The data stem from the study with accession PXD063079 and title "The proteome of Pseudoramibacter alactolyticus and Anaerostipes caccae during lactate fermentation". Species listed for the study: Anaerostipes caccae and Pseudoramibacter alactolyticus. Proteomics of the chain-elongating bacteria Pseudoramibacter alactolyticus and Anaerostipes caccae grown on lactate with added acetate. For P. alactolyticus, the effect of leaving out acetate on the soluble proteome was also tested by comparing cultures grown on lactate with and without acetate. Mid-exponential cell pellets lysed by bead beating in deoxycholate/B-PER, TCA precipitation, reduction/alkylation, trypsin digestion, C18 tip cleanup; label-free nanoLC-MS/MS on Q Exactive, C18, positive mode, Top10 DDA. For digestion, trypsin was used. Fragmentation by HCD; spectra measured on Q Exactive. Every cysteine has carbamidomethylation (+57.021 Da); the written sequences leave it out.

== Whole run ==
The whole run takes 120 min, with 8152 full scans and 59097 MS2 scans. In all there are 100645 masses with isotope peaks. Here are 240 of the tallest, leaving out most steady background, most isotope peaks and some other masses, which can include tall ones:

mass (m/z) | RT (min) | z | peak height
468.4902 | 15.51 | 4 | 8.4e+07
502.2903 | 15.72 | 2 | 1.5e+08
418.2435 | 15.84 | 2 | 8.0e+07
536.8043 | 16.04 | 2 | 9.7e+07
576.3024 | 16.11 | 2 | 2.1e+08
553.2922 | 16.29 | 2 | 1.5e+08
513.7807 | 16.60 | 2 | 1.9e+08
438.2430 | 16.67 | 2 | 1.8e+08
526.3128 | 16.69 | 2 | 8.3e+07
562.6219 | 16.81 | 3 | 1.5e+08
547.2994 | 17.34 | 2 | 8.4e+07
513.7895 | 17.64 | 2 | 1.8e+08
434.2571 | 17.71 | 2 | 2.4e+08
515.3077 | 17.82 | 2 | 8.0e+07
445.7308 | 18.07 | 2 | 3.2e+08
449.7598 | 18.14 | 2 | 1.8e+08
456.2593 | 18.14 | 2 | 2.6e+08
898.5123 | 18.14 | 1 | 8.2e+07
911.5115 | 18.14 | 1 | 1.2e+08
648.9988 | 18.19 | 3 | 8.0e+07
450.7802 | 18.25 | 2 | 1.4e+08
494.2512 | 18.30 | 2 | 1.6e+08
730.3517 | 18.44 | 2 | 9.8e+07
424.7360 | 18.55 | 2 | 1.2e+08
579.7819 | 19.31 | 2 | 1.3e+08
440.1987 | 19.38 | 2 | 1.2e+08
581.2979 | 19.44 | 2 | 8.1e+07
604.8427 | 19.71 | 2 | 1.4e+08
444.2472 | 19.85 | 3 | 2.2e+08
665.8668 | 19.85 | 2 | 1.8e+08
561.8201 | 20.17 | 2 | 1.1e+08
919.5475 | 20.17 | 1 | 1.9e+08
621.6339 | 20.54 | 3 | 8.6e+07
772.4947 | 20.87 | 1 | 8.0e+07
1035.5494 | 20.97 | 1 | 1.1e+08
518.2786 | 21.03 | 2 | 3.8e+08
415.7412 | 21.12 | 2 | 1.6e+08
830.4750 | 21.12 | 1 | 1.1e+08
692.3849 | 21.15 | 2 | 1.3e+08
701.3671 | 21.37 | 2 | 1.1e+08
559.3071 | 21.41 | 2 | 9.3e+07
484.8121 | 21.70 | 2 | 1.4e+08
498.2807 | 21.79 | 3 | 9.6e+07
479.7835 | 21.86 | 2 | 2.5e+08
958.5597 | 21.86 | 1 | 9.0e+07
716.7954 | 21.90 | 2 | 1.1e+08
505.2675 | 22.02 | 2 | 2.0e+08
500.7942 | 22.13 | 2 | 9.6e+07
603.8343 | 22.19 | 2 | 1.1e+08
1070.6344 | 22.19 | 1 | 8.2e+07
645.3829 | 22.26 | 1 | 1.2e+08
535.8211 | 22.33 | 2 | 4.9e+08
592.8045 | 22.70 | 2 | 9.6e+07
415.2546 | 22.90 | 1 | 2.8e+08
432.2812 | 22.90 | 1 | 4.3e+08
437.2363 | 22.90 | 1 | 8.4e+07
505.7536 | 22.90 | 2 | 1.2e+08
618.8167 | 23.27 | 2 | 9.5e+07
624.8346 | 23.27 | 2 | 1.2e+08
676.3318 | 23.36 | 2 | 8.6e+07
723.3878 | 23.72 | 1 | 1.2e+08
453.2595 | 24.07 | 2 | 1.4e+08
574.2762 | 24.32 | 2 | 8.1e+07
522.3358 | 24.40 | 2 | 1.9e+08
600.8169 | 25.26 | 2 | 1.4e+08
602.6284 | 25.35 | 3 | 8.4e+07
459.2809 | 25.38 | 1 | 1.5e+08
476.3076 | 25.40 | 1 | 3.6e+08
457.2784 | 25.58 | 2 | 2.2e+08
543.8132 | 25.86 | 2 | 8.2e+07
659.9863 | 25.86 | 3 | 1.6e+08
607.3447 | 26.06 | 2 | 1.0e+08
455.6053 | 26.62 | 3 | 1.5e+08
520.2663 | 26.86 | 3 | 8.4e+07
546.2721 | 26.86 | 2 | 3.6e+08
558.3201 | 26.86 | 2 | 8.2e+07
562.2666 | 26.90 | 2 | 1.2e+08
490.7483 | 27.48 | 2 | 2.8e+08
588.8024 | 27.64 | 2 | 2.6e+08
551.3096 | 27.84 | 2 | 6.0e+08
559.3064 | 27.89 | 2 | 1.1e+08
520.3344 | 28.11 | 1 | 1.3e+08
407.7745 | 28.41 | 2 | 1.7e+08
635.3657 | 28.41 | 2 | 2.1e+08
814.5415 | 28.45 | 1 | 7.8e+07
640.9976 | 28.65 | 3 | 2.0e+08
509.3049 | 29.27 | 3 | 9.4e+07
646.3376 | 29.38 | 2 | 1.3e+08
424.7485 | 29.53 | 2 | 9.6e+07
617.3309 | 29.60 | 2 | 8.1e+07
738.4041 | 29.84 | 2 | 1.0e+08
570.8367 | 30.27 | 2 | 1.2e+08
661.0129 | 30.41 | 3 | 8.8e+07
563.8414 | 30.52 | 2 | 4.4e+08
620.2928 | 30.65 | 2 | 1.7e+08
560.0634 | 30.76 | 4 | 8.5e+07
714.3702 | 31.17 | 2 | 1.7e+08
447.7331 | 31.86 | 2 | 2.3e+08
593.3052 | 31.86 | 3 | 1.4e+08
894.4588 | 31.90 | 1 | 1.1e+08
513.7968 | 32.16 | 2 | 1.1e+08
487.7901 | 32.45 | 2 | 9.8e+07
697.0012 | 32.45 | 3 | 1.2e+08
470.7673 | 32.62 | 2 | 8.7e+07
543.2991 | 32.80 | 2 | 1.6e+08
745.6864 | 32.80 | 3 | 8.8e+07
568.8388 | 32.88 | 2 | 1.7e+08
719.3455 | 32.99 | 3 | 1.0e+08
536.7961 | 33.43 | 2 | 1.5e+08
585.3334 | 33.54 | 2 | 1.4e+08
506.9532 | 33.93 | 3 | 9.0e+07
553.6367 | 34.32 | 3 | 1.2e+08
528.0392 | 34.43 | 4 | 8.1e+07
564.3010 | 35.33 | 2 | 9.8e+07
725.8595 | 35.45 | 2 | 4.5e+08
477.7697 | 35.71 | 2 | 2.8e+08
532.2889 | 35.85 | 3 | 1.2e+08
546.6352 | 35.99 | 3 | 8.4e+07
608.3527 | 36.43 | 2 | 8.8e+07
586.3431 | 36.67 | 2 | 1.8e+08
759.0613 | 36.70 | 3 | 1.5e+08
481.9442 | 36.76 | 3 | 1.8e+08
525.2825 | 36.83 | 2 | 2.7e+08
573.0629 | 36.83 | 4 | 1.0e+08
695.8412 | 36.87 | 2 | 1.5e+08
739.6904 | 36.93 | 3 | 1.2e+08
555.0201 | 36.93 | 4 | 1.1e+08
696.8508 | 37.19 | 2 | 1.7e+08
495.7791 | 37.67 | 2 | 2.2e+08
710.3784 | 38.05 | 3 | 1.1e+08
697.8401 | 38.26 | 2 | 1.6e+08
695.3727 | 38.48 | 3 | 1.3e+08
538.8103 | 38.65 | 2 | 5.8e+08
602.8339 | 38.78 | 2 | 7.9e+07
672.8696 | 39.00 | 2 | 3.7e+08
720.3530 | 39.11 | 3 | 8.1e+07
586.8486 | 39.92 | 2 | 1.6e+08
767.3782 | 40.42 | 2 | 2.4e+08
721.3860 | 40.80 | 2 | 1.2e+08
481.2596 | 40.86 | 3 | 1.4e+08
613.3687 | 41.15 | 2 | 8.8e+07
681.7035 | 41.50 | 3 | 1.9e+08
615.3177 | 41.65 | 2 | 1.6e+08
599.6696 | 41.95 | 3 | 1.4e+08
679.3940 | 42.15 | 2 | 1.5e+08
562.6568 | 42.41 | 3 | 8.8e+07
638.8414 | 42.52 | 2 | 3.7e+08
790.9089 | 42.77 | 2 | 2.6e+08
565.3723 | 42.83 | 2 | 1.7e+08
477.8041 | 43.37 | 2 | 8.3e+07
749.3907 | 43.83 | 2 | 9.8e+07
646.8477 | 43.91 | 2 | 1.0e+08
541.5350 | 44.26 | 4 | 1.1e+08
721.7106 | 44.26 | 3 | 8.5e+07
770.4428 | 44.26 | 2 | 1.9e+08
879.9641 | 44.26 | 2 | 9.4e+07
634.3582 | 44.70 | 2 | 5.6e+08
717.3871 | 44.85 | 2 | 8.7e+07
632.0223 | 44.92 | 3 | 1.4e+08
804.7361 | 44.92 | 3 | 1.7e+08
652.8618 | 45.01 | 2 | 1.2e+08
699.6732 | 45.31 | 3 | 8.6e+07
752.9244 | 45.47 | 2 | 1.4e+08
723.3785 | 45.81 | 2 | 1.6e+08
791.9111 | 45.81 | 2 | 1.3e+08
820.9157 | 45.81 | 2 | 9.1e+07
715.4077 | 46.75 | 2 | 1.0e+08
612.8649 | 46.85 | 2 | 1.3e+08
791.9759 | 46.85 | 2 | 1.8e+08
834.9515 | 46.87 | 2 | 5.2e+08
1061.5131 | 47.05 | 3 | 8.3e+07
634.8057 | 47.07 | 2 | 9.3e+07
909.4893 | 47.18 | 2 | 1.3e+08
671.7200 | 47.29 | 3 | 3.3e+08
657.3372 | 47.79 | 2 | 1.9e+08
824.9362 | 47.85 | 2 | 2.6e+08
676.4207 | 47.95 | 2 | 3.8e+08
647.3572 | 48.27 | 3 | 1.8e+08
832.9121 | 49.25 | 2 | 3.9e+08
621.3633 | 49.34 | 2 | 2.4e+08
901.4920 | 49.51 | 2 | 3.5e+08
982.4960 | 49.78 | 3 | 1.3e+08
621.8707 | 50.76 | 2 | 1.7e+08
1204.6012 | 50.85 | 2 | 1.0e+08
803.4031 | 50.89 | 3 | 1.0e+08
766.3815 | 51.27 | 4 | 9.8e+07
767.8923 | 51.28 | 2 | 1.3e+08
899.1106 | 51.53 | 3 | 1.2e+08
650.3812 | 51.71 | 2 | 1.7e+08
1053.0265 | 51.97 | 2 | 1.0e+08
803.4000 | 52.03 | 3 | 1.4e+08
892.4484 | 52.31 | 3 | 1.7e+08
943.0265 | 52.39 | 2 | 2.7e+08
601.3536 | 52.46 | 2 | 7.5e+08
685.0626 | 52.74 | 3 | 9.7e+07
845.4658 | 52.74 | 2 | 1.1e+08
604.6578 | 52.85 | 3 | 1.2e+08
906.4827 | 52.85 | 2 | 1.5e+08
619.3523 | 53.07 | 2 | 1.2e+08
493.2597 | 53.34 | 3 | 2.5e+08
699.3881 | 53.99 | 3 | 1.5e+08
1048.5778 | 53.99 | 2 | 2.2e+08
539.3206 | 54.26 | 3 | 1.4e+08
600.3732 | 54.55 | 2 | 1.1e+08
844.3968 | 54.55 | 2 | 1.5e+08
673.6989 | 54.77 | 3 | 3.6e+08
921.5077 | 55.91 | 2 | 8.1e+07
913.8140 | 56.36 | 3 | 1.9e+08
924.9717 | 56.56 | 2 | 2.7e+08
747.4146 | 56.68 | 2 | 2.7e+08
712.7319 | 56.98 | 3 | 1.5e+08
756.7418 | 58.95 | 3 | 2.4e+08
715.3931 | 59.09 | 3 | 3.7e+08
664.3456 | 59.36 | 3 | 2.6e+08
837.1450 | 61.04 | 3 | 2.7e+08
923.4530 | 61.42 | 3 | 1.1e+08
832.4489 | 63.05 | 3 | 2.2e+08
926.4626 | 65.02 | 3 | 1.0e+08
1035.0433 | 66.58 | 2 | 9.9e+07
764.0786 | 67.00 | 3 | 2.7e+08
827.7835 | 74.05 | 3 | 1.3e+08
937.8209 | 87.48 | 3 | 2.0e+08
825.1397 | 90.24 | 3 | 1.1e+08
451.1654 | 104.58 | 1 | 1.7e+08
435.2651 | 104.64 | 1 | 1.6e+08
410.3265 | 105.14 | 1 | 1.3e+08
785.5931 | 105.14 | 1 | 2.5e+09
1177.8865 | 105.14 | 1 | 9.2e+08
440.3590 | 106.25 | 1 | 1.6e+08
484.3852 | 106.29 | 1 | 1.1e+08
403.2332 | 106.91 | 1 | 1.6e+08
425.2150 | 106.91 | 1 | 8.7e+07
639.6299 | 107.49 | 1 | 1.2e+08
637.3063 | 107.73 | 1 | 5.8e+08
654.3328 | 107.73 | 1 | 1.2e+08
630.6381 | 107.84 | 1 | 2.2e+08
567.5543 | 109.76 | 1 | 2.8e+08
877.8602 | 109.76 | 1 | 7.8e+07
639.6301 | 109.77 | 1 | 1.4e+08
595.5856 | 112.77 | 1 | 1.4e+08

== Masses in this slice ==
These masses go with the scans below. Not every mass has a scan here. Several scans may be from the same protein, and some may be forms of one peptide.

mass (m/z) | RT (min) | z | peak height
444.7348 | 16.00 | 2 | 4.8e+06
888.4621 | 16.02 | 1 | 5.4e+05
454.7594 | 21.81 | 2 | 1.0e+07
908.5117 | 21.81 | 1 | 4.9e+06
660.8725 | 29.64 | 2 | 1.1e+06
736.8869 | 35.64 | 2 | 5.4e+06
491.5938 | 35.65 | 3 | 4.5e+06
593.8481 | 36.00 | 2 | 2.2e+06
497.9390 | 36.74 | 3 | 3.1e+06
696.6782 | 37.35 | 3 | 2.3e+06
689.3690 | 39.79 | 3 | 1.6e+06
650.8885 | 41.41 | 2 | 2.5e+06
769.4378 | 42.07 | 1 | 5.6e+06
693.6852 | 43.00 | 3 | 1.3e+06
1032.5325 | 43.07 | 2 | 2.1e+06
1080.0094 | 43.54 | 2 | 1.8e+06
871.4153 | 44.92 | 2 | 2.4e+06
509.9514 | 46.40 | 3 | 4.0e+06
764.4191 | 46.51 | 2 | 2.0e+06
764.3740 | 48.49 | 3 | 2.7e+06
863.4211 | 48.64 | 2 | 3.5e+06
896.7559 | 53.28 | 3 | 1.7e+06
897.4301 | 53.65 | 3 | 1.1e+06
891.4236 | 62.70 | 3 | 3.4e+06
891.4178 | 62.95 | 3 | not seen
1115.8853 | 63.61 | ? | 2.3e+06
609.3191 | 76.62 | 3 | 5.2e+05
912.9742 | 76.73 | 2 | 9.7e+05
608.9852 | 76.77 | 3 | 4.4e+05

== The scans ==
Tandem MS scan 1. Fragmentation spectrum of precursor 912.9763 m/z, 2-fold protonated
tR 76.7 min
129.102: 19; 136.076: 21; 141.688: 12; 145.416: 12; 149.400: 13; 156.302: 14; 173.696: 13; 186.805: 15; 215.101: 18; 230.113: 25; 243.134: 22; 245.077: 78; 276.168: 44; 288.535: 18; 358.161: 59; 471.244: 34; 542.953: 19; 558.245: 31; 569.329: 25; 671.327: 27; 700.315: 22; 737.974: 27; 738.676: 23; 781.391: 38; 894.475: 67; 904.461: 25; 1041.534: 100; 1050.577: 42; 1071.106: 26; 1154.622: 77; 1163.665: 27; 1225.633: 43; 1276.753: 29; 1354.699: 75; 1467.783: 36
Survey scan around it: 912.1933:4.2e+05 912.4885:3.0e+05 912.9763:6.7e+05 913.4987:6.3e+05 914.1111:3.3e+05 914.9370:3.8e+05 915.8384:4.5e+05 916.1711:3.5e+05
Peak assignments: 276.168 y2 +TR, 781.391 y6, 894.475 y7 +L, 1041.534 y8 +F, 1154.622 y9 +L, 1354.699 y11 +EA, 1467.783 y12 +I, 245.077 b2 +DE, 358.161 b3 +I, 471.244 b4 +I, 671.327 b6 +EA, 904.461 precursor-17^2+, 243.134 int(EI), 136.076 Y immonium
Shortlist:
- DEIIEALFLNYIDTR (prob. 99%)

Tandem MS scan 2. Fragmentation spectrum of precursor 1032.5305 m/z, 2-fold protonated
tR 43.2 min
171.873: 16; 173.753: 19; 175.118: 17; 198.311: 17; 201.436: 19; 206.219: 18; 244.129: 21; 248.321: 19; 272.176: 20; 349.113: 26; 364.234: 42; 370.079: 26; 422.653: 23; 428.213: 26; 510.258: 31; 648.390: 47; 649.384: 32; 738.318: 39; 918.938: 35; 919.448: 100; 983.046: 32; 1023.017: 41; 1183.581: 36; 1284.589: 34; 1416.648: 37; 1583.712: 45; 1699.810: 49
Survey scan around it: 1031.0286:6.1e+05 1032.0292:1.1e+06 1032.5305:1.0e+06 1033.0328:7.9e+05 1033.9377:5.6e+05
Peak assignments: 1183.581 y10, 1699.810 y15, 918.938 y16^2+ +H, 364.234 b3 +LIH, 244.129 y2-17, 1023.017 precursor-18^2+, 919.448 y16^2+ isotope
Shortlist:
- LIHGQVMTSWLNYTSANK at M+1 (prob. 60%)

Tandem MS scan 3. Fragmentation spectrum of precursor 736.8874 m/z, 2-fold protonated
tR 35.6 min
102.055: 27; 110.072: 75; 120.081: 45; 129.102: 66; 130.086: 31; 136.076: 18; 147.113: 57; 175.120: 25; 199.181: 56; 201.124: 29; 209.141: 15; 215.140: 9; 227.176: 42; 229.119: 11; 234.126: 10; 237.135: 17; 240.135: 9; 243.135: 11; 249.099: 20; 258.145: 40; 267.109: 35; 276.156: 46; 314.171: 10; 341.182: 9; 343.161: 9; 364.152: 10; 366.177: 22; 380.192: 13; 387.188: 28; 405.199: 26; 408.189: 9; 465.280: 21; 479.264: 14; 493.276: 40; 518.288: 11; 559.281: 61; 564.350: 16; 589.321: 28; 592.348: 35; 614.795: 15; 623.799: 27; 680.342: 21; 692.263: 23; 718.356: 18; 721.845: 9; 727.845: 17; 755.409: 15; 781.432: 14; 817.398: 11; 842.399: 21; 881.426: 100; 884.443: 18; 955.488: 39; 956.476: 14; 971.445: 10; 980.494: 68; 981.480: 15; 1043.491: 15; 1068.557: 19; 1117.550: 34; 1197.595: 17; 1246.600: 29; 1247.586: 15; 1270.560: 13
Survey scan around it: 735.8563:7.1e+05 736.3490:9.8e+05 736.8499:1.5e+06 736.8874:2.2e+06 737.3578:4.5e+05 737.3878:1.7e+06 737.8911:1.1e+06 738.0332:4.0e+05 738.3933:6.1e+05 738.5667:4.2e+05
Peak assignments: 147.113 y1 +K, 276.156 y2 +E, 405.199 y3 +E, 518.288 y4 +L, 589.321 y5 +A, 718.356 y6 +E, 881.426 y7 +Y, 980.494 y8 +V, 1117.550 y9 +H, 559.281 y9^2+, 1246.600 y10 +E, 623.799 y10^2+, 680.342 y11^2+ +L, 227.176 b2 +IL, 493.276 b4 +EH, 592.348 b5 +V, 755.409 b6 +Y, 884.443 b7 +E, 955.488 b8 +A, 1068.557 b9 +L, 129.102 y1-18, 130.086 y1-17, 258.145 y2-18, 387.188 y3-18, 614.795 y10-18^2+, 199.181 a2, 465.280 a4, 564.350 a5, 209.141 int(HV-28), 215.140 int(LE-28), 237.135 int(HV), 243.135 int(LE), 249.099 int(EH-18), 267.109 int(EH), 314.171 int(EAL), 364.152 int(YEA), 366.177 int(EHV), 380.192 int(LEH), 479.264 int(LEHV), 102.055 E immonium, 110.072 H immonium, 136.076 Y immonium
Shortlist:
- ILEHVYEALEEK (prob. 99%)

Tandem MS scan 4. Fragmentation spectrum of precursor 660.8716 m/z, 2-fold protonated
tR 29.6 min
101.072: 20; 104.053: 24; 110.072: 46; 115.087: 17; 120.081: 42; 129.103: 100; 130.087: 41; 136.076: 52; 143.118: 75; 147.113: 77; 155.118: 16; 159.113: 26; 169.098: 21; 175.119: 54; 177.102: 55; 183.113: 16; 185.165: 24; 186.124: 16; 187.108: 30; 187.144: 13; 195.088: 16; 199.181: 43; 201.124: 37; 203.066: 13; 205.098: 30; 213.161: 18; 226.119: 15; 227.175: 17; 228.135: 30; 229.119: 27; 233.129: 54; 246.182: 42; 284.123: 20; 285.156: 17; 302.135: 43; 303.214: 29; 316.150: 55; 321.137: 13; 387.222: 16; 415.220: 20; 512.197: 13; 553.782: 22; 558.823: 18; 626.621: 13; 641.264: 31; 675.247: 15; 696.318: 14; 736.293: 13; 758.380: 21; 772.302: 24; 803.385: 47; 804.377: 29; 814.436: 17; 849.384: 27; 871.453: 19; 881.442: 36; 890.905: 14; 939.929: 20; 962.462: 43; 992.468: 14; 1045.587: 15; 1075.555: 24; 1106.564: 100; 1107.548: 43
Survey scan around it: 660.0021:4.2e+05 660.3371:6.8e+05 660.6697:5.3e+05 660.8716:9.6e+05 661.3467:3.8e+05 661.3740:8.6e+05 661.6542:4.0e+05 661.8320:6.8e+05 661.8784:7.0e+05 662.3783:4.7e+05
Peak assignments: 147.113 y1 +K, 246.182 y2 +V, 1045.587 y9, 558.823 y10^2+ +A, 205.098 b2 +GF, 849.384 b8, 962.462 b9 +I, 1075.555 b10 +L, 129.103 y1-18, 130.087 y1-17, 177.102 a2, 120.081 F immonium
Shortlist:
- GFAGDKCIILVK (prob. 99%)

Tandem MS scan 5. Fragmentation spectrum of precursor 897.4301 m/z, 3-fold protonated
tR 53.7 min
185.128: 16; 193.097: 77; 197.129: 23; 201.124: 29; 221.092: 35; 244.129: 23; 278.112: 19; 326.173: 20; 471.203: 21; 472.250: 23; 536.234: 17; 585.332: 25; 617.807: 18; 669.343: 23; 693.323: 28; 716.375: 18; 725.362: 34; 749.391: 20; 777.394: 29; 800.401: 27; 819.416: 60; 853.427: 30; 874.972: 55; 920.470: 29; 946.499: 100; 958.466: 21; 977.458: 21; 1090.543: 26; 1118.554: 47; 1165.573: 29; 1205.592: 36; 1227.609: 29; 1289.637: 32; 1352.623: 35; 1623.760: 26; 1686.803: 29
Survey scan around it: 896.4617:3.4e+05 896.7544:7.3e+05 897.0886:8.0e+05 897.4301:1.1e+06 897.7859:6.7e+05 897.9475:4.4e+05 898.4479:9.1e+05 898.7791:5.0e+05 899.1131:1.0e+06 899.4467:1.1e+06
Peak assignments: 472.250 y4, 585.332 y5 +I, 946.499 y8 +PTY, 1118.554 y10 +GD, 1205.592 y11 +S, 1352.623 y12 +M(ox), 958.466 y17^2+, 221.092 b2 +GY, 193.097 a2, 669.343 int(PVNQMV)
Shortlist:
- GYNPVNQMVGYIM(ox)SGDPTYITSHK at M+2 (prob. 45%)
- GYNPVNQM(ox)VGYIMSGDPTYITSHK at M+2 (prob. 40%)
The peaks do not settle the modification site.

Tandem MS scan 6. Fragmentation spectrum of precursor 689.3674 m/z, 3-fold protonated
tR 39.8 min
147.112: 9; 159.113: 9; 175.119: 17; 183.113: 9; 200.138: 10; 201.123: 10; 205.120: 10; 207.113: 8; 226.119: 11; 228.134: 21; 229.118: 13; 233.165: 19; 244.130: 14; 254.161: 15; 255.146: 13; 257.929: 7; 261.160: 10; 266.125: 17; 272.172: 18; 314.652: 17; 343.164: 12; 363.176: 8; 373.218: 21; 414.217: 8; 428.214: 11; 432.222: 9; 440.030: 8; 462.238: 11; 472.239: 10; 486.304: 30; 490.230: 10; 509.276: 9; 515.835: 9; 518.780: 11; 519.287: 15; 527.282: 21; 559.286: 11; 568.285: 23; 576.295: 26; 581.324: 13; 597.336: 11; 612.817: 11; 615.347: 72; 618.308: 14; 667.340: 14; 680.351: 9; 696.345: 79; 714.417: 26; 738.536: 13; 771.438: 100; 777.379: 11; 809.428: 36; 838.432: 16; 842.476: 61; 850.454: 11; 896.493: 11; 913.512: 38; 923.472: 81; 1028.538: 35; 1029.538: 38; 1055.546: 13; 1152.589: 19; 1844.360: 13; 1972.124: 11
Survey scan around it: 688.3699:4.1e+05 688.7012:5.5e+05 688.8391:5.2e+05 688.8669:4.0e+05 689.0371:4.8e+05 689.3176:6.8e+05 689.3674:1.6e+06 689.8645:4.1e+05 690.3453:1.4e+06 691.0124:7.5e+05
Peak assignments: 175.119 y1 +R, 272.172 y2 +P, 373.218 y3 +T, 486.304 y4 +L, 615.347 y5 +E, 714.417 y6 +V, 771.438 y7 +G, 842.476 y8 +A, 913.512 y9 +A, 1028.538 y10 +D, 254.161 b2 +RP, 696.345 b6, 809.428 b7 +L, 923.472 b8 +N, 462.238 b8^2+, 518.780 b9^2+ +L, 576.295 b10^2+ +D, 255.146 y2-17, 597.336 y5-18, 896.493 y9-17, 200.138 int(LN-28), 201.123 int(DL-28), 228.134 int(LN), 229.118 int(DL), 343.164 int(NDL), 519.287 b9^2+ isotope, 1029.538 y10 isotope
Shortlist:
- RPNVNDLNLDAAGVELTPR at M+2 (prob. 99%)

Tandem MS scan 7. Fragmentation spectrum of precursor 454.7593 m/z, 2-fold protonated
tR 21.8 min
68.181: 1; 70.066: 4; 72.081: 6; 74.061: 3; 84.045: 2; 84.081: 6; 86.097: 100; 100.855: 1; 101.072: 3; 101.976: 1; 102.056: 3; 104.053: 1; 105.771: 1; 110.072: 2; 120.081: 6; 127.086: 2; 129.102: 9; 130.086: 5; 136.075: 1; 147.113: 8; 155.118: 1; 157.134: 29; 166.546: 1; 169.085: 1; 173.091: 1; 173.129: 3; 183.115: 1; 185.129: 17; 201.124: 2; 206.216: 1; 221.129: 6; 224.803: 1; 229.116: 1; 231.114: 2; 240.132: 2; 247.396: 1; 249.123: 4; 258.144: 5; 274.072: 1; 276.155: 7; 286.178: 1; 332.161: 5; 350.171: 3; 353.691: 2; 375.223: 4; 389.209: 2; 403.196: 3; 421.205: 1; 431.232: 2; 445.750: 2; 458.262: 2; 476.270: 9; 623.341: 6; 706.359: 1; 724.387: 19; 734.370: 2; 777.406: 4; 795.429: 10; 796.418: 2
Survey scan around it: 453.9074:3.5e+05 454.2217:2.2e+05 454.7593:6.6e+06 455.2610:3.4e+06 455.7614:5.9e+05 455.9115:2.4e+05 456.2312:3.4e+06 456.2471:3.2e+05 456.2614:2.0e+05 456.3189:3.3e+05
Peak assignments: 147.113 y1 +K, 276.155 y2 +E, 375.223 y3 +V, 476.270 y4 +T, 623.341 y5 +F, 724.387 y6 +T, 795.429 y7 +A, 185.129 b2 +LA, 286.178 b3 +T, 129.102 y1-18, 130.086 y1-17, 258.144 y2-18, 458.262 y4-18, 353.691 y6-18^2+, 777.406 y7-18, 389.209 y7-18^2+, 157.134 a2, 445.750 precursor-18^2+, 173.091 int(AT), 173.129 int(TV-28), 183.115 int(TV-18), 201.124 int(TV), 221.129 int(TF-28), 229.116 int(VE), 231.114 int(TF-18), 249.123 int(TF), 332.161 int(TFT-18), 350.171 int(TFT), 421.205 int(ATFT), 72.081 V immonium, 74.061 T immonium, 84.045 E-18 immonium, 84.081 K-17 immonium, 86.097 L/I immonium, 102.056 E immonium, 120.081 F immonium
Shortlist:
- LATFTVEK (prob. 99%)

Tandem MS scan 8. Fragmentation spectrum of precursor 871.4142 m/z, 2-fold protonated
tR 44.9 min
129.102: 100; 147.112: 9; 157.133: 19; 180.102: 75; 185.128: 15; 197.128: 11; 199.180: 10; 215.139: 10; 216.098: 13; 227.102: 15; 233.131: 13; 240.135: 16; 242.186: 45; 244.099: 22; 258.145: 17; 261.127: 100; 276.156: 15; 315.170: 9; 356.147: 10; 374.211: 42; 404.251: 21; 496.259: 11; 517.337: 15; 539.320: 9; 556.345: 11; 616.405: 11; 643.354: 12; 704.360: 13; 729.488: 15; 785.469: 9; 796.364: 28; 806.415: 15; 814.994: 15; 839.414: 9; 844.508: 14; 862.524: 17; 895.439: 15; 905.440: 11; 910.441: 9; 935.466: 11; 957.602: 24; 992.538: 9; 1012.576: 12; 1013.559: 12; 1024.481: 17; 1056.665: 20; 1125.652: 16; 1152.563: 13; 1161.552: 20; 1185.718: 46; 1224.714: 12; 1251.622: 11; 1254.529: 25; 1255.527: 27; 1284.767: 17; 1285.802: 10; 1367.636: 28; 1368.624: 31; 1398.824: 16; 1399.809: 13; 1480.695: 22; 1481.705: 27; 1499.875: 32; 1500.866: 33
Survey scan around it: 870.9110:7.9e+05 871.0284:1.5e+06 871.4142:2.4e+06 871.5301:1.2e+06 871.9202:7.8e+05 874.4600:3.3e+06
Peak assignments: 147.112 y1 +K, 496.259 y4 +AFM, 796.364 y7 +AND, 895.439 y8 +V, 1024.481 y9 +E, 1254.529 y11 +DD, 1367.636 y12 +I, 1480.695 y13 +I, 261.127 b2 +IM(ox), 374.211 b3 +I, 129.102 y1-18, 197.128 b2-64, 233.131 a2, 1255.527 y11 isotope, 1481.705 y13 isotope
Shortlist:
- IM(ox)IIDDEVANDAFMK at M+1 (prob. 99%)

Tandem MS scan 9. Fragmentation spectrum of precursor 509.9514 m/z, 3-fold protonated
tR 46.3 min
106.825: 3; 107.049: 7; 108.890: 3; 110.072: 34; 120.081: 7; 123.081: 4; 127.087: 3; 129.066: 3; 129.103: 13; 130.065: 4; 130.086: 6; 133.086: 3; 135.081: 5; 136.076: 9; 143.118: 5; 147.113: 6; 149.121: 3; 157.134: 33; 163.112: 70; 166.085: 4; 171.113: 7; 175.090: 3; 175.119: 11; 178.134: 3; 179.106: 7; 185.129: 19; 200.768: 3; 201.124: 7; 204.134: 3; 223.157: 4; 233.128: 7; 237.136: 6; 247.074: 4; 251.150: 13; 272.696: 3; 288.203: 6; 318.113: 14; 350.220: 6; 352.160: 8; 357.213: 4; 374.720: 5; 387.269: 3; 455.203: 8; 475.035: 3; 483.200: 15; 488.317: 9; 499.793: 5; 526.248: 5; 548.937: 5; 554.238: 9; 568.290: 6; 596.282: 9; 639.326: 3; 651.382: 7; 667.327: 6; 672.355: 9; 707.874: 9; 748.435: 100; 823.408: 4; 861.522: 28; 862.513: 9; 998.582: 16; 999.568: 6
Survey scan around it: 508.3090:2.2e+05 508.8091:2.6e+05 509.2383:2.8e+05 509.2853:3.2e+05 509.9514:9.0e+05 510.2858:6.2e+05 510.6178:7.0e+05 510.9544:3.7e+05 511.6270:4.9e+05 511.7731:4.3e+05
Peak assignments: 175.119 y1 +R, 288.203 y2 +L, 387.269 y3 +V, 488.317 y4 +T, 651.382 y5 +Y, 748.435 y6 +P, 374.720 y6^2+, 861.522 y7 +L, 998.582 y8 +H, 499.793 y8^2+, 672.355 y11^2+ +MDV, 707.874 y12^2+ +A, 185.129 b2 +LA, 667.327 b6, 157.134 a2, 639.326 a6, 201.124 int(TV), 223.157 int(HL-28), 237.136 int(VH), 247.074 int(MD), 251.150 int(HL), 318.113 int(AMD), 350.220 int(VHL), 352.160 int(DVH), 483.200 int(MDVH), 110.072 H immonium, 136.076 Y immonium
Shortlist:
- LAMDVHLPYTVLR (prob. 99%)

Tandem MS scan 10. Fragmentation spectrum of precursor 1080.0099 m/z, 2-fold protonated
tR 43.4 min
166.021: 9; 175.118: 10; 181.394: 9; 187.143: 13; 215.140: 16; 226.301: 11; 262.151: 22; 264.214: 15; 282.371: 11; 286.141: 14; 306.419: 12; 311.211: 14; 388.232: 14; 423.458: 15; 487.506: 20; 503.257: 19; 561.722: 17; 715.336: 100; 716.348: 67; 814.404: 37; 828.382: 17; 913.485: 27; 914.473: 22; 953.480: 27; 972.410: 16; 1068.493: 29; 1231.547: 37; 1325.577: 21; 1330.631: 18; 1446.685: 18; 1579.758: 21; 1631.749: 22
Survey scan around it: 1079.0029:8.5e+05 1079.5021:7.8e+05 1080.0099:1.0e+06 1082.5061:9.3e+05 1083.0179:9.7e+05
Peak assignments: 175.118 y1 +R, 262.151 y2 +S, 953.480 y9, 1068.493 y10 +N(deam), 1231.547 y11 +Y, 1330.631 y12 +V, 286.141 b3 +VAD, 828.382 b8
Shortlist:
- VADLENADVYN(deam)GTASFLDSR at M+1 (prob. 75%)

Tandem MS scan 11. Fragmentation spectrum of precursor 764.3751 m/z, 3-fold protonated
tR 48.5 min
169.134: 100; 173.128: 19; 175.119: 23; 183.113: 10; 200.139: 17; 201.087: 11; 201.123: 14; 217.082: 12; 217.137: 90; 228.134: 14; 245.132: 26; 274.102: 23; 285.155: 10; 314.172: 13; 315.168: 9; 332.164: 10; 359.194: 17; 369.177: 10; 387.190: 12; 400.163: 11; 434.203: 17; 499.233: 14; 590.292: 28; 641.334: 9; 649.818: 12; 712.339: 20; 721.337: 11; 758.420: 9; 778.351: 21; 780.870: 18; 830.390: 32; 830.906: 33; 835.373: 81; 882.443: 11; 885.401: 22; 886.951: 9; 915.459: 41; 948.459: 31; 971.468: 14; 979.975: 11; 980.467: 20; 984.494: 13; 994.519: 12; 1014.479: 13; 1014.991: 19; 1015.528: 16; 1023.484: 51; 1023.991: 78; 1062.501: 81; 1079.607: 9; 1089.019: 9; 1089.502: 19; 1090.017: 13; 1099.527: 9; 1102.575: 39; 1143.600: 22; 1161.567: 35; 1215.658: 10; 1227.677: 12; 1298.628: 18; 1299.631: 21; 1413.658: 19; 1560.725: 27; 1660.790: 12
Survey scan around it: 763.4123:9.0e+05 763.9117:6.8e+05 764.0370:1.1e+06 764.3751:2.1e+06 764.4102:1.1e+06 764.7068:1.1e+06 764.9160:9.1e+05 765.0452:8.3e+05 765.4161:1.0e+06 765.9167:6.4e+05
Peak assignments: 175.119 y1 +R, 434.203 y4 +SGD, 590.292 y6 +GV, 721.337 y7 +M, 778.351 y8 +G, 835.373 y9 +G, 948.459 y10 +I, 1062.501 y11 +N, 1161.567 y12 +V, 1298.628 y13 +H, 649.818 y13^2+, 1413.658 y14 +D, 1560.725 y15 +F, 780.870 y15^2+, 886.951 y17^2+ +IV, 915.459 y18^2+ +G, 979.975 y19^2+ +E, 1023.484 y20^2+ +S, 1089.019 y21^2+ +M, 245.132 b2 +LM, 332.164 b3 +S, 971.468 y19-17^2+, 1014.479 y20-18^2+, 217.137 a2, 200.139 int(NI-28), 217.082 int(SE), 228.134 int(NI), 274.102 int(SEG), 285.155 int(NIG), 387.190 int(SEGI), 400.163 int(FDH), 499.233 int(VFDH), 1023.991 y20^2+ isotope, 1299.631 y13 isotope
Shortlist:
- LMSEGIVFDHVNIGGMGVSGDR at M+1 (prob. 99%)

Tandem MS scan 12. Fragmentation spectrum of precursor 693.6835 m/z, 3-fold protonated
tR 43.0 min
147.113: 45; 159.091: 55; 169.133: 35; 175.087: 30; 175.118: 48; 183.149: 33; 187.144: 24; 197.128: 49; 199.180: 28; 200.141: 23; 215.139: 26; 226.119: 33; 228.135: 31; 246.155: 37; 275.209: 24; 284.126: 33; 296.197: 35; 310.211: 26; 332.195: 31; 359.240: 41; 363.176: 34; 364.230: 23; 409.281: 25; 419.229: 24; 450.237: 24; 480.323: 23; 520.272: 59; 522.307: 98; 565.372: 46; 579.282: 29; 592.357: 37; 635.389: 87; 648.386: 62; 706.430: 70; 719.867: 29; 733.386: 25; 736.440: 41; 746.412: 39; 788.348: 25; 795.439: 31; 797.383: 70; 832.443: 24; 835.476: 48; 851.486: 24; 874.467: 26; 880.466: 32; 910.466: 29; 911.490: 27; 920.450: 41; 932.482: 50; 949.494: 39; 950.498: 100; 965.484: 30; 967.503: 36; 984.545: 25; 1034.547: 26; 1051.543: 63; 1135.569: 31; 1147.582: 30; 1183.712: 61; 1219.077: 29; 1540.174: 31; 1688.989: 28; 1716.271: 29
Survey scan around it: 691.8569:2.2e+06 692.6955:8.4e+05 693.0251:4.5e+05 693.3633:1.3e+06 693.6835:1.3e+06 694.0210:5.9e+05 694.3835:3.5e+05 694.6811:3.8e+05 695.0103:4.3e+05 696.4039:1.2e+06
Peak assignments: 147.113 y1 +K, 332.195 y3 +AN, 419.229 y4 +S, 520.272 y5 +T, 797.383 y7 +NY, 910.466 y8 +L, 364.230 b3 +LIH, 648.386 b6 +GQV, 965.484 b9-18, 199.180 a2, 159.091 W immonium
Shortlist:
- LIHGQVM(ox)TSWLNYTSANK (prob. 65%)
- LIHGQVMTSW(ox)LNYTSANK (prob. 25%)
The peaks do not settle the modification site.

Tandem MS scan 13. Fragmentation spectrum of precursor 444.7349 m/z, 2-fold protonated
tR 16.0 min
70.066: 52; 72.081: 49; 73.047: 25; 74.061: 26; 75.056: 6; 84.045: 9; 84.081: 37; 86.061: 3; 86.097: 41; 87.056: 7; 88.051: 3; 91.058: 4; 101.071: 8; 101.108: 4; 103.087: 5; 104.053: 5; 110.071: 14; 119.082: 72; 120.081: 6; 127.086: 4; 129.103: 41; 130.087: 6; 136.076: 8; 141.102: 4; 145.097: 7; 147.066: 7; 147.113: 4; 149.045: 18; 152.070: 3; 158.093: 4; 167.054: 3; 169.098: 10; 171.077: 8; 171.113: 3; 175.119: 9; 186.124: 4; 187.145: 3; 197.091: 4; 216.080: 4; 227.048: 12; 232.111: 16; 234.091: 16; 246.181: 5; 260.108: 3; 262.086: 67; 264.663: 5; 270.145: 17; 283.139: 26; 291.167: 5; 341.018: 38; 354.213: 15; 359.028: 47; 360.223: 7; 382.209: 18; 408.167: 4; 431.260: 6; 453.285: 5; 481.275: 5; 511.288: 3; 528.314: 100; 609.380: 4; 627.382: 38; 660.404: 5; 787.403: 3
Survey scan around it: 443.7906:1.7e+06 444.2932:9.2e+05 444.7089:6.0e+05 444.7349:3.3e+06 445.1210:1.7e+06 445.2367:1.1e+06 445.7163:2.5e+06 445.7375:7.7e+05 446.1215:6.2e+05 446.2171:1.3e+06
Peak assignments: 147.113 y1 +K, 246.181 y2 +V, 360.223 y3 +N, 431.260 y4 +A, 528.314 y5 +P, 264.663 y5^2+, 627.382 y6 +V, 262.086 b2 +TC, 129.103 y1-18, 130.087 y1-17, 511.288 y5-17, 74.061 a1, 234.091 a2, 283.139 int(PAN), 382.209 int(VPAN), 70.066 P immonium, 72.081 V immonium, 84.081 K-17 immonium, 87.056 N immonium, 101.108 K immonium
Shortlist:
- TCVPANVK (prob. 99%)

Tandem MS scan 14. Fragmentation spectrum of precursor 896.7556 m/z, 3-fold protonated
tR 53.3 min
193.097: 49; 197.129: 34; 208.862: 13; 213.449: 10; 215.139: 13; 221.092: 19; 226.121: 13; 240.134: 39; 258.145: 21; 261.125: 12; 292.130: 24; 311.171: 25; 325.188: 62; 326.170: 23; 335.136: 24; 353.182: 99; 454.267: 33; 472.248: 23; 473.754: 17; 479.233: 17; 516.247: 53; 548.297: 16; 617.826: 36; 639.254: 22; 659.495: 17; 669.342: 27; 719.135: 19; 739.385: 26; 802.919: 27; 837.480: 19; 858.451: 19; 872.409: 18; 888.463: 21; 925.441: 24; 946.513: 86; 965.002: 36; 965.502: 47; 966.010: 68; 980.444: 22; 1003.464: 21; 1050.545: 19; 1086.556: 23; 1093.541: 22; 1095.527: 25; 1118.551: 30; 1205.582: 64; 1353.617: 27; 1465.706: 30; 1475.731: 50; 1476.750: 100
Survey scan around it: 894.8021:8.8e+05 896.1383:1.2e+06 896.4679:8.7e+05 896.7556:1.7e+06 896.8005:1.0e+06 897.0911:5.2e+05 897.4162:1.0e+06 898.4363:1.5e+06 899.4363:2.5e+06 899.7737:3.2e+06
Peak assignments: 472.248 y4, 946.513 y8, 473.754 y8^2+, 1118.551 y10 +GD, 1205.582 y11 +S, 1465.706 y13 +IM(ox), 221.092 b2 +GY, 335.136 b3 +N, 1003.464 b9, 193.097 a2, 311.171 int(NPV), 669.342 int(PVNQMV)
Shortlist:
- GYNPVNQMVGYIM(ox)SGDPTYITSHK (prob. 85%)
- GYNPVNQM(ox)VGYIMSGDPTYITSHK (prob. 5%)
The peaks do not settle the modification site.

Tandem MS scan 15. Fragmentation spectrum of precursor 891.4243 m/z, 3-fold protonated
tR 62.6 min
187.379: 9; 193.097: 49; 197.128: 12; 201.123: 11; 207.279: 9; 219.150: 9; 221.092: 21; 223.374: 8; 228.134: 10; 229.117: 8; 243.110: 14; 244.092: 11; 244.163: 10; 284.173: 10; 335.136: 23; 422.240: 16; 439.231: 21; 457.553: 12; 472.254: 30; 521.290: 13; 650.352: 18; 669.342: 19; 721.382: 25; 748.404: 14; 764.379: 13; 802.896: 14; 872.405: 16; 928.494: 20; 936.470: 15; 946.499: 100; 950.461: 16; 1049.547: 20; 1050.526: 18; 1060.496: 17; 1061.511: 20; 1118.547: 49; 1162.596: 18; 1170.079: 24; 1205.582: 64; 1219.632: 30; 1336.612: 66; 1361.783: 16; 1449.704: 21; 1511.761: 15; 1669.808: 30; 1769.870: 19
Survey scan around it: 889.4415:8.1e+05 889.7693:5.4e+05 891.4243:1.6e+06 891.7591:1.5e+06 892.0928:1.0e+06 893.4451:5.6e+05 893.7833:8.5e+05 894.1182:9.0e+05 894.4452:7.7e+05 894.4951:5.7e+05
Relative to scan 14, the neutral mass is about 15.99 Da lighter. Shared peaks include scan 14's b2, b3, y4, y8, y10 and y11. Shifted by that mass: that scan's y13 to 1449.704.
Peak assignments: 284.173 y2 +HK, 472.254 y4 +TS, 748.404 y6 +YI, 946.499 y8 +PT, 1061.511 y9 +D, 1118.547 y10 +G, 1205.582 y11 +S, 1449.704 y13 +IM, 1669.808 y15 +GY, 950.461 y17^2+ +MV, 221.092 b2 +GY, 335.136 b3 +N, 1060.496 b10, 1336.612 b12 +YI, 928.494 y8-18, 193.097 a2, 197.128 int(PV), 243.110 int(NQ), 439.231 int(PVNQ), 669.342 int(PVNQMV)
Shortlist:
- GYNPVNQMVGYIMSGDPTYITSHK (prob. 99%)

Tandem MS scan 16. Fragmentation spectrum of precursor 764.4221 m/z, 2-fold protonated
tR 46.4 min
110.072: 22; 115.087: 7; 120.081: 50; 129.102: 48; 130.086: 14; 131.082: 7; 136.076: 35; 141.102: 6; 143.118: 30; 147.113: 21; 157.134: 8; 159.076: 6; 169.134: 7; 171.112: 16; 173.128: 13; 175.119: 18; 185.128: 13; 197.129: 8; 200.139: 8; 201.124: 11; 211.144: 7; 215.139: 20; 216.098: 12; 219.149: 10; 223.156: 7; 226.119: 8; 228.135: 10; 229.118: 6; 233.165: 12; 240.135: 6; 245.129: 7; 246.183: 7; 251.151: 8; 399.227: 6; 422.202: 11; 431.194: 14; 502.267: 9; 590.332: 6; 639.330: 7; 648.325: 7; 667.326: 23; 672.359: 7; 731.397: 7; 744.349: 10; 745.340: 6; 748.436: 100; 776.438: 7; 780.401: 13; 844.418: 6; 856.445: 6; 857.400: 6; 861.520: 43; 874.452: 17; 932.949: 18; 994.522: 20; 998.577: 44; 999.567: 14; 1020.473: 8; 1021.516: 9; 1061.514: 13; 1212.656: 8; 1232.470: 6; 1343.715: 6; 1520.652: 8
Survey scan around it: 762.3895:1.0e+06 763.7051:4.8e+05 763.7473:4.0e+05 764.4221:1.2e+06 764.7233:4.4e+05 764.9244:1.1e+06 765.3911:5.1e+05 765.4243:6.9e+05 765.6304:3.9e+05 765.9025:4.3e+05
Same neutral mass as scan 9, at another charge and at about the same time. Shared peaks include that scan's b2, b6, y1, y6, y7, y8 and y11^2+.
Peak assignments: 175.119 y1 +R, 748.436 y6, 861.520 y7 +L, 998.577 y8 +H, 1212.656 y10 +DV, 1343.715 y11 +M, 672.359 y11^2+, 185.128 b2 +LA, 431.194 b4 +MD, 667.326 b6 +VH, 780.401 b7 +L, 731.397 y6-17, 157.134 a2, 639.330 a6, 110.072 H immonium, 136.076 Y immonium
Shortlist:
- LAMDVHLPYTVLR (prob. 99%)

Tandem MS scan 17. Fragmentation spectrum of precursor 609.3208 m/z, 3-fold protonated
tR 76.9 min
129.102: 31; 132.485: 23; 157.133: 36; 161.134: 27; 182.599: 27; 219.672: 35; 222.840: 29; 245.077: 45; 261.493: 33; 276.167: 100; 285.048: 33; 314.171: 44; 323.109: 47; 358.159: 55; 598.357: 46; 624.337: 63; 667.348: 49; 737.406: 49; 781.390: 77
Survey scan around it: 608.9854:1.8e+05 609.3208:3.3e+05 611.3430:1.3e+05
Peak assignments: 276.167 y2 +TR, 667.348 y5 +YID, 781.390 y6 +N, 245.077 b2 +DE, 358.159 b3 +I, 314.171 int(IEA)
Shortlist:
- DEIIEALFLNYIDTR at M+1 (prob. 90%)

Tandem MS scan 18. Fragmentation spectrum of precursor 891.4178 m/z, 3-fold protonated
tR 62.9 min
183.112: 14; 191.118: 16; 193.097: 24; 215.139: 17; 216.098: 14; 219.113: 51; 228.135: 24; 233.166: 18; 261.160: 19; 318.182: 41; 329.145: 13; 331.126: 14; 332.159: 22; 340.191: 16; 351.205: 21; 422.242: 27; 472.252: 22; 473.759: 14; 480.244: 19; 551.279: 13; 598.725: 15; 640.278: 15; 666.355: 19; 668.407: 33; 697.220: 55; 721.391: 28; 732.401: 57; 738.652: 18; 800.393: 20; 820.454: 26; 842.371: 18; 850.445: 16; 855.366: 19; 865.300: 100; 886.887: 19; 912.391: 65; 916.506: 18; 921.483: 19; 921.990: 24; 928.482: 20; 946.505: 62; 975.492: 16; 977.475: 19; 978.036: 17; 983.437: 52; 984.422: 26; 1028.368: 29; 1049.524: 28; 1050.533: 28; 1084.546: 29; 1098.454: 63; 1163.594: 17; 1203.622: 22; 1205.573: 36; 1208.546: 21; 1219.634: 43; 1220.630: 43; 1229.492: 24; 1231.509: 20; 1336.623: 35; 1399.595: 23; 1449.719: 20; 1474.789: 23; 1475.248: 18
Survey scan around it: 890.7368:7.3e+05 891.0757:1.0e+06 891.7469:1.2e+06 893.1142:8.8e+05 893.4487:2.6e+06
The same precursor as scan 15 and at about the same time. The peaks in common include that scan's b12, y4, y8, y11 and y13.
Peak assignments: 472.252 y4, 946.505 y8, 473.759 y8^2+, 1205.573 y11 +SGD, 1449.719 y13 +IM, 1336.623 b12, 928.482 y8-18, 193.097 a2
Shortlist:
- GYNPVNQMVGYIMSGDPTYITSHK (prob. 60%)
Looks chimeric with: FAVIGTNFITDNFMDAGSQCEGFK, 3+, precursor 890.41. Ions: 219.113 b2, 318.182 b3, 351.205 y3, 480.244 y4, 640.278 y5, 850.445 b8, 855.366 y7, 912.391 y8, 1098.454 y10, 1229.492 y11

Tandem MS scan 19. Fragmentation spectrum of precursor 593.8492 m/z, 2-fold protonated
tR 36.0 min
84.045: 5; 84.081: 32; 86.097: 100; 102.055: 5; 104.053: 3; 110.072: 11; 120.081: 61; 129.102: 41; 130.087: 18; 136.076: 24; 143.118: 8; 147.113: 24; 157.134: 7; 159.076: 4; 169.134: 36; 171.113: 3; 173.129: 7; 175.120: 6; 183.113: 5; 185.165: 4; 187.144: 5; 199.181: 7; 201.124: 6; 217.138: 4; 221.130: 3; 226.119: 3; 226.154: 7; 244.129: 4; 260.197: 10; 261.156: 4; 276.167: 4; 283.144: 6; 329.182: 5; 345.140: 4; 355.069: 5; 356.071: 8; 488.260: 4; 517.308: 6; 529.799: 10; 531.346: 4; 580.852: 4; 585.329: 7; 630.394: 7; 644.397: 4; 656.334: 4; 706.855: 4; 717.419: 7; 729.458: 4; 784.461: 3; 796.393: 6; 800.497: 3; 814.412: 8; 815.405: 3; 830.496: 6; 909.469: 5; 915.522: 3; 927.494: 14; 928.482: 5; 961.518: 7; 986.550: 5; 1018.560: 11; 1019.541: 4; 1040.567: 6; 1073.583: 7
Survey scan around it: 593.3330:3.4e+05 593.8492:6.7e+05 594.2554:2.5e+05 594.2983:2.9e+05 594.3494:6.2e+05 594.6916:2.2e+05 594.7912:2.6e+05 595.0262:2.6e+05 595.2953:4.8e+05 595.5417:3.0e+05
Peak assignments: 175.120 y1 +R, 517.308 y5, 630.394 y6 +L, 729.458 y7 +V, 800.497 y8 +A, 915.522 y9 +D, 986.550 y10 +A, 1073.583 y11 +S, 201.124 b2 +IS, 183.113 b2-18, 173.129 a2, 585.329 precursor-17^2+, 345.140 int(SADA), 86.097 L/I immonium
Shortlist:
- ISADAVLIATGR (prob. 90%)

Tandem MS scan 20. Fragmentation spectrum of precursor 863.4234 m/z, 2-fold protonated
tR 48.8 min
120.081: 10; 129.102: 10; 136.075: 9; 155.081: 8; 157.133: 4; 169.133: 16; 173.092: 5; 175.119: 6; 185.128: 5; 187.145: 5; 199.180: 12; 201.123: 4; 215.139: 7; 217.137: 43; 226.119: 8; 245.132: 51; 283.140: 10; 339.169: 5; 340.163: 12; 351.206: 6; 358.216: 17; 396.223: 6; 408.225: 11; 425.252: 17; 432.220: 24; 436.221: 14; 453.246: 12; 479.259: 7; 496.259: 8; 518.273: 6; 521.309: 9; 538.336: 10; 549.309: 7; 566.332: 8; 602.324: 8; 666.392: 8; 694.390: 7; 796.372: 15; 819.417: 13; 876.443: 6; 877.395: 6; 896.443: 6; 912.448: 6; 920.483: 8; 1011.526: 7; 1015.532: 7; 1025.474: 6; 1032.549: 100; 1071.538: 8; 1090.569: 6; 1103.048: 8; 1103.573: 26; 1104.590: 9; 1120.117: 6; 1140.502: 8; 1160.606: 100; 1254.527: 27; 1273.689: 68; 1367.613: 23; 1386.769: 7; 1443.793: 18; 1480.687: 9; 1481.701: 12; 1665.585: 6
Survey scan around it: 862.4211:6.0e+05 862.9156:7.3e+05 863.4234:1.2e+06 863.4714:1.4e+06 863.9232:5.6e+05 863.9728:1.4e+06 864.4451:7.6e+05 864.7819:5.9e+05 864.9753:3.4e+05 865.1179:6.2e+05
Peak assignments: 496.259 y4, 796.372 y7 +AND, 1254.527 y11, 1367.613 y12 +I, 1480.687 y13 +I, 245.132 b2 +IM, 358.216 b3 +I, 129.102 y1-18, 217.137 a2, 120.081 F immonium, 1481.701 y13 isotope
Shortlist:
- IMIIDDEVANDAFMK at M+1 (prob. 80%)

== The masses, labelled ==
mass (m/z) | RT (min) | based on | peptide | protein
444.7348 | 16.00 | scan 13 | TCVPANVK | PTS system sorbose subfamily IIB component (B0MGF9)
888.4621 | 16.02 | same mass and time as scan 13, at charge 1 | TCVPANVK | PTS system sorbose subfamily IIB component (B0MGF9)
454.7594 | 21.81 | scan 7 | LATFTVEK | PTS system sorbose subfamily IIB component (B0MGF9)
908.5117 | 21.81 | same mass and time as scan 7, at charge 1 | LATFTVEK | PTS system sorbose subfamily IIB component (B0MGF9)
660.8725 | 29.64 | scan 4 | GFAGDKCIILVK | PTS system sorbose subfamily IIB component (B0MGF9)
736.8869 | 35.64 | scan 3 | ILEHVYEALEEK | Uncharacterized protein (B0MDZ0)
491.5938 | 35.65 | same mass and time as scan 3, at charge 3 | ILEHVYEALEEK | Uncharacterized protein (B0MDZ0)
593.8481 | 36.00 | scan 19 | ISADAVLIATGR | Pyridine nucleotide-disulfide oxidoreductase (B0MFC5)
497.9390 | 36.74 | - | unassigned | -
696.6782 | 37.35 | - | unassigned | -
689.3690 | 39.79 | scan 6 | RPNVNDLNLDAAGVELTPR at M+2 | Pyridine nucleotide-disulfide oxidoreductase (B0MFC5)
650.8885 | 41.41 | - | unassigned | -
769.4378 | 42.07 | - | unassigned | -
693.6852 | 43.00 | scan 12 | LIHGQVM(ox)TSWLNYTSANK (site uncertain) | PTS system sorbose subfamily IIB component (B0MGF9)
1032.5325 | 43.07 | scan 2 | LIHGQVMTSWLNYTSANK at M+1 (uncertain) | PTS system sorbose subfamily IIB component (B0MGF9), if the peptide is right
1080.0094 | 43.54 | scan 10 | VADLENADVYN(deam)GTASFLDSR at M+1 (uncertain) | Pyridine nucleotide-disulfide oxidoreductase (B0MFC5), if the peptide is right
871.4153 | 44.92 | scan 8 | IM(ox)IIDDEVANDAFMK at M+1 | PTS system sorbose subfamily IIB component (B0MGF9)
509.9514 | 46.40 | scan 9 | LAMDVHLPYTVLR | Pyridine nucleotide-disulfide oxidoreductase (B0MFC5)
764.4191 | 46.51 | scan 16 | LAMDVHLPYTVLR | Pyridine nucleotide-disulfide oxidoreductase (B0MFC5)
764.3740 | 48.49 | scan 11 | LMSEGIVFDHVNIGGMGVSGDR at M+1 | PTS system sorbose subfamily IIB component (B0MGF9)
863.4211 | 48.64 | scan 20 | IMIIDDEVANDAFMK at M+1 (uncertain) | PTS system sorbose subfamily IIB component (B0MGF9), if the peptide is right
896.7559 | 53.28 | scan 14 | GYNPVNQMVGYIM(ox)SGDPTYITSHK (site uncertain) | Uncharacterized protein (B0MDZ0)
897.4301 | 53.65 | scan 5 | GYNPVNQMVGYIM(ox)SGDPTYITSHK at M+2 (site uncertain) | Uncharacterized protein (B0MDZ0)
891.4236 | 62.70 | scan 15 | GYNPVNQMVGYIMSGDPTYITSHK | Uncharacterized protein (B0MDZ0)
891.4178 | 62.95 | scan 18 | GYNPVNQMVGYIMSGDPTYITSHK (uncertain) | Uncharacterized protein (B0MDZ0), if the peptide is right
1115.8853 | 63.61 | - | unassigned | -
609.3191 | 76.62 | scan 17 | DEIIEALFLNYIDTR at M+1 | Uncharacterized protein (B0MDZ0)
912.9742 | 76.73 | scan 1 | DEIIEALFLNYIDTR | Uncharacterized protein (B0MDZ0)
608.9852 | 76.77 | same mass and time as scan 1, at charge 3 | DEIIEALFLNYIDTR | Uncharacterized protein (B0MDZ0)

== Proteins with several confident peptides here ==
- Scans 1, 3, 5, 14, 15 and 17: 3 peptides of Uncharacterized protein (ANACAC_01783, B0MDZ0, Anaerostipes caccae). These scans cover residues 21-56 and 68-82 of its 84 residues. Scan 18 may belong here too.
- Scans 4, 7, 8, 11, 12 and 13: 6 peptides of PTS system sorbose subfamily IIB component (ANACAC_02670, B0MGF9, Anaerostipes caccae). These scans cover residues 15-47, 52-67, 75-86 and 94-115 of its 159 residues. Scans 2 and 20 may belong here too.
- Scans 6, 9, 16 and 19: 3 peptides of Pyridine nucleotide-disulfide oxidoreductase (ANACAC_02460, B0MFC5, Anaerostipes caccae). These scans cover residues 258-288 and 425-437 of its 456 residues. Scan 10 may belong here too.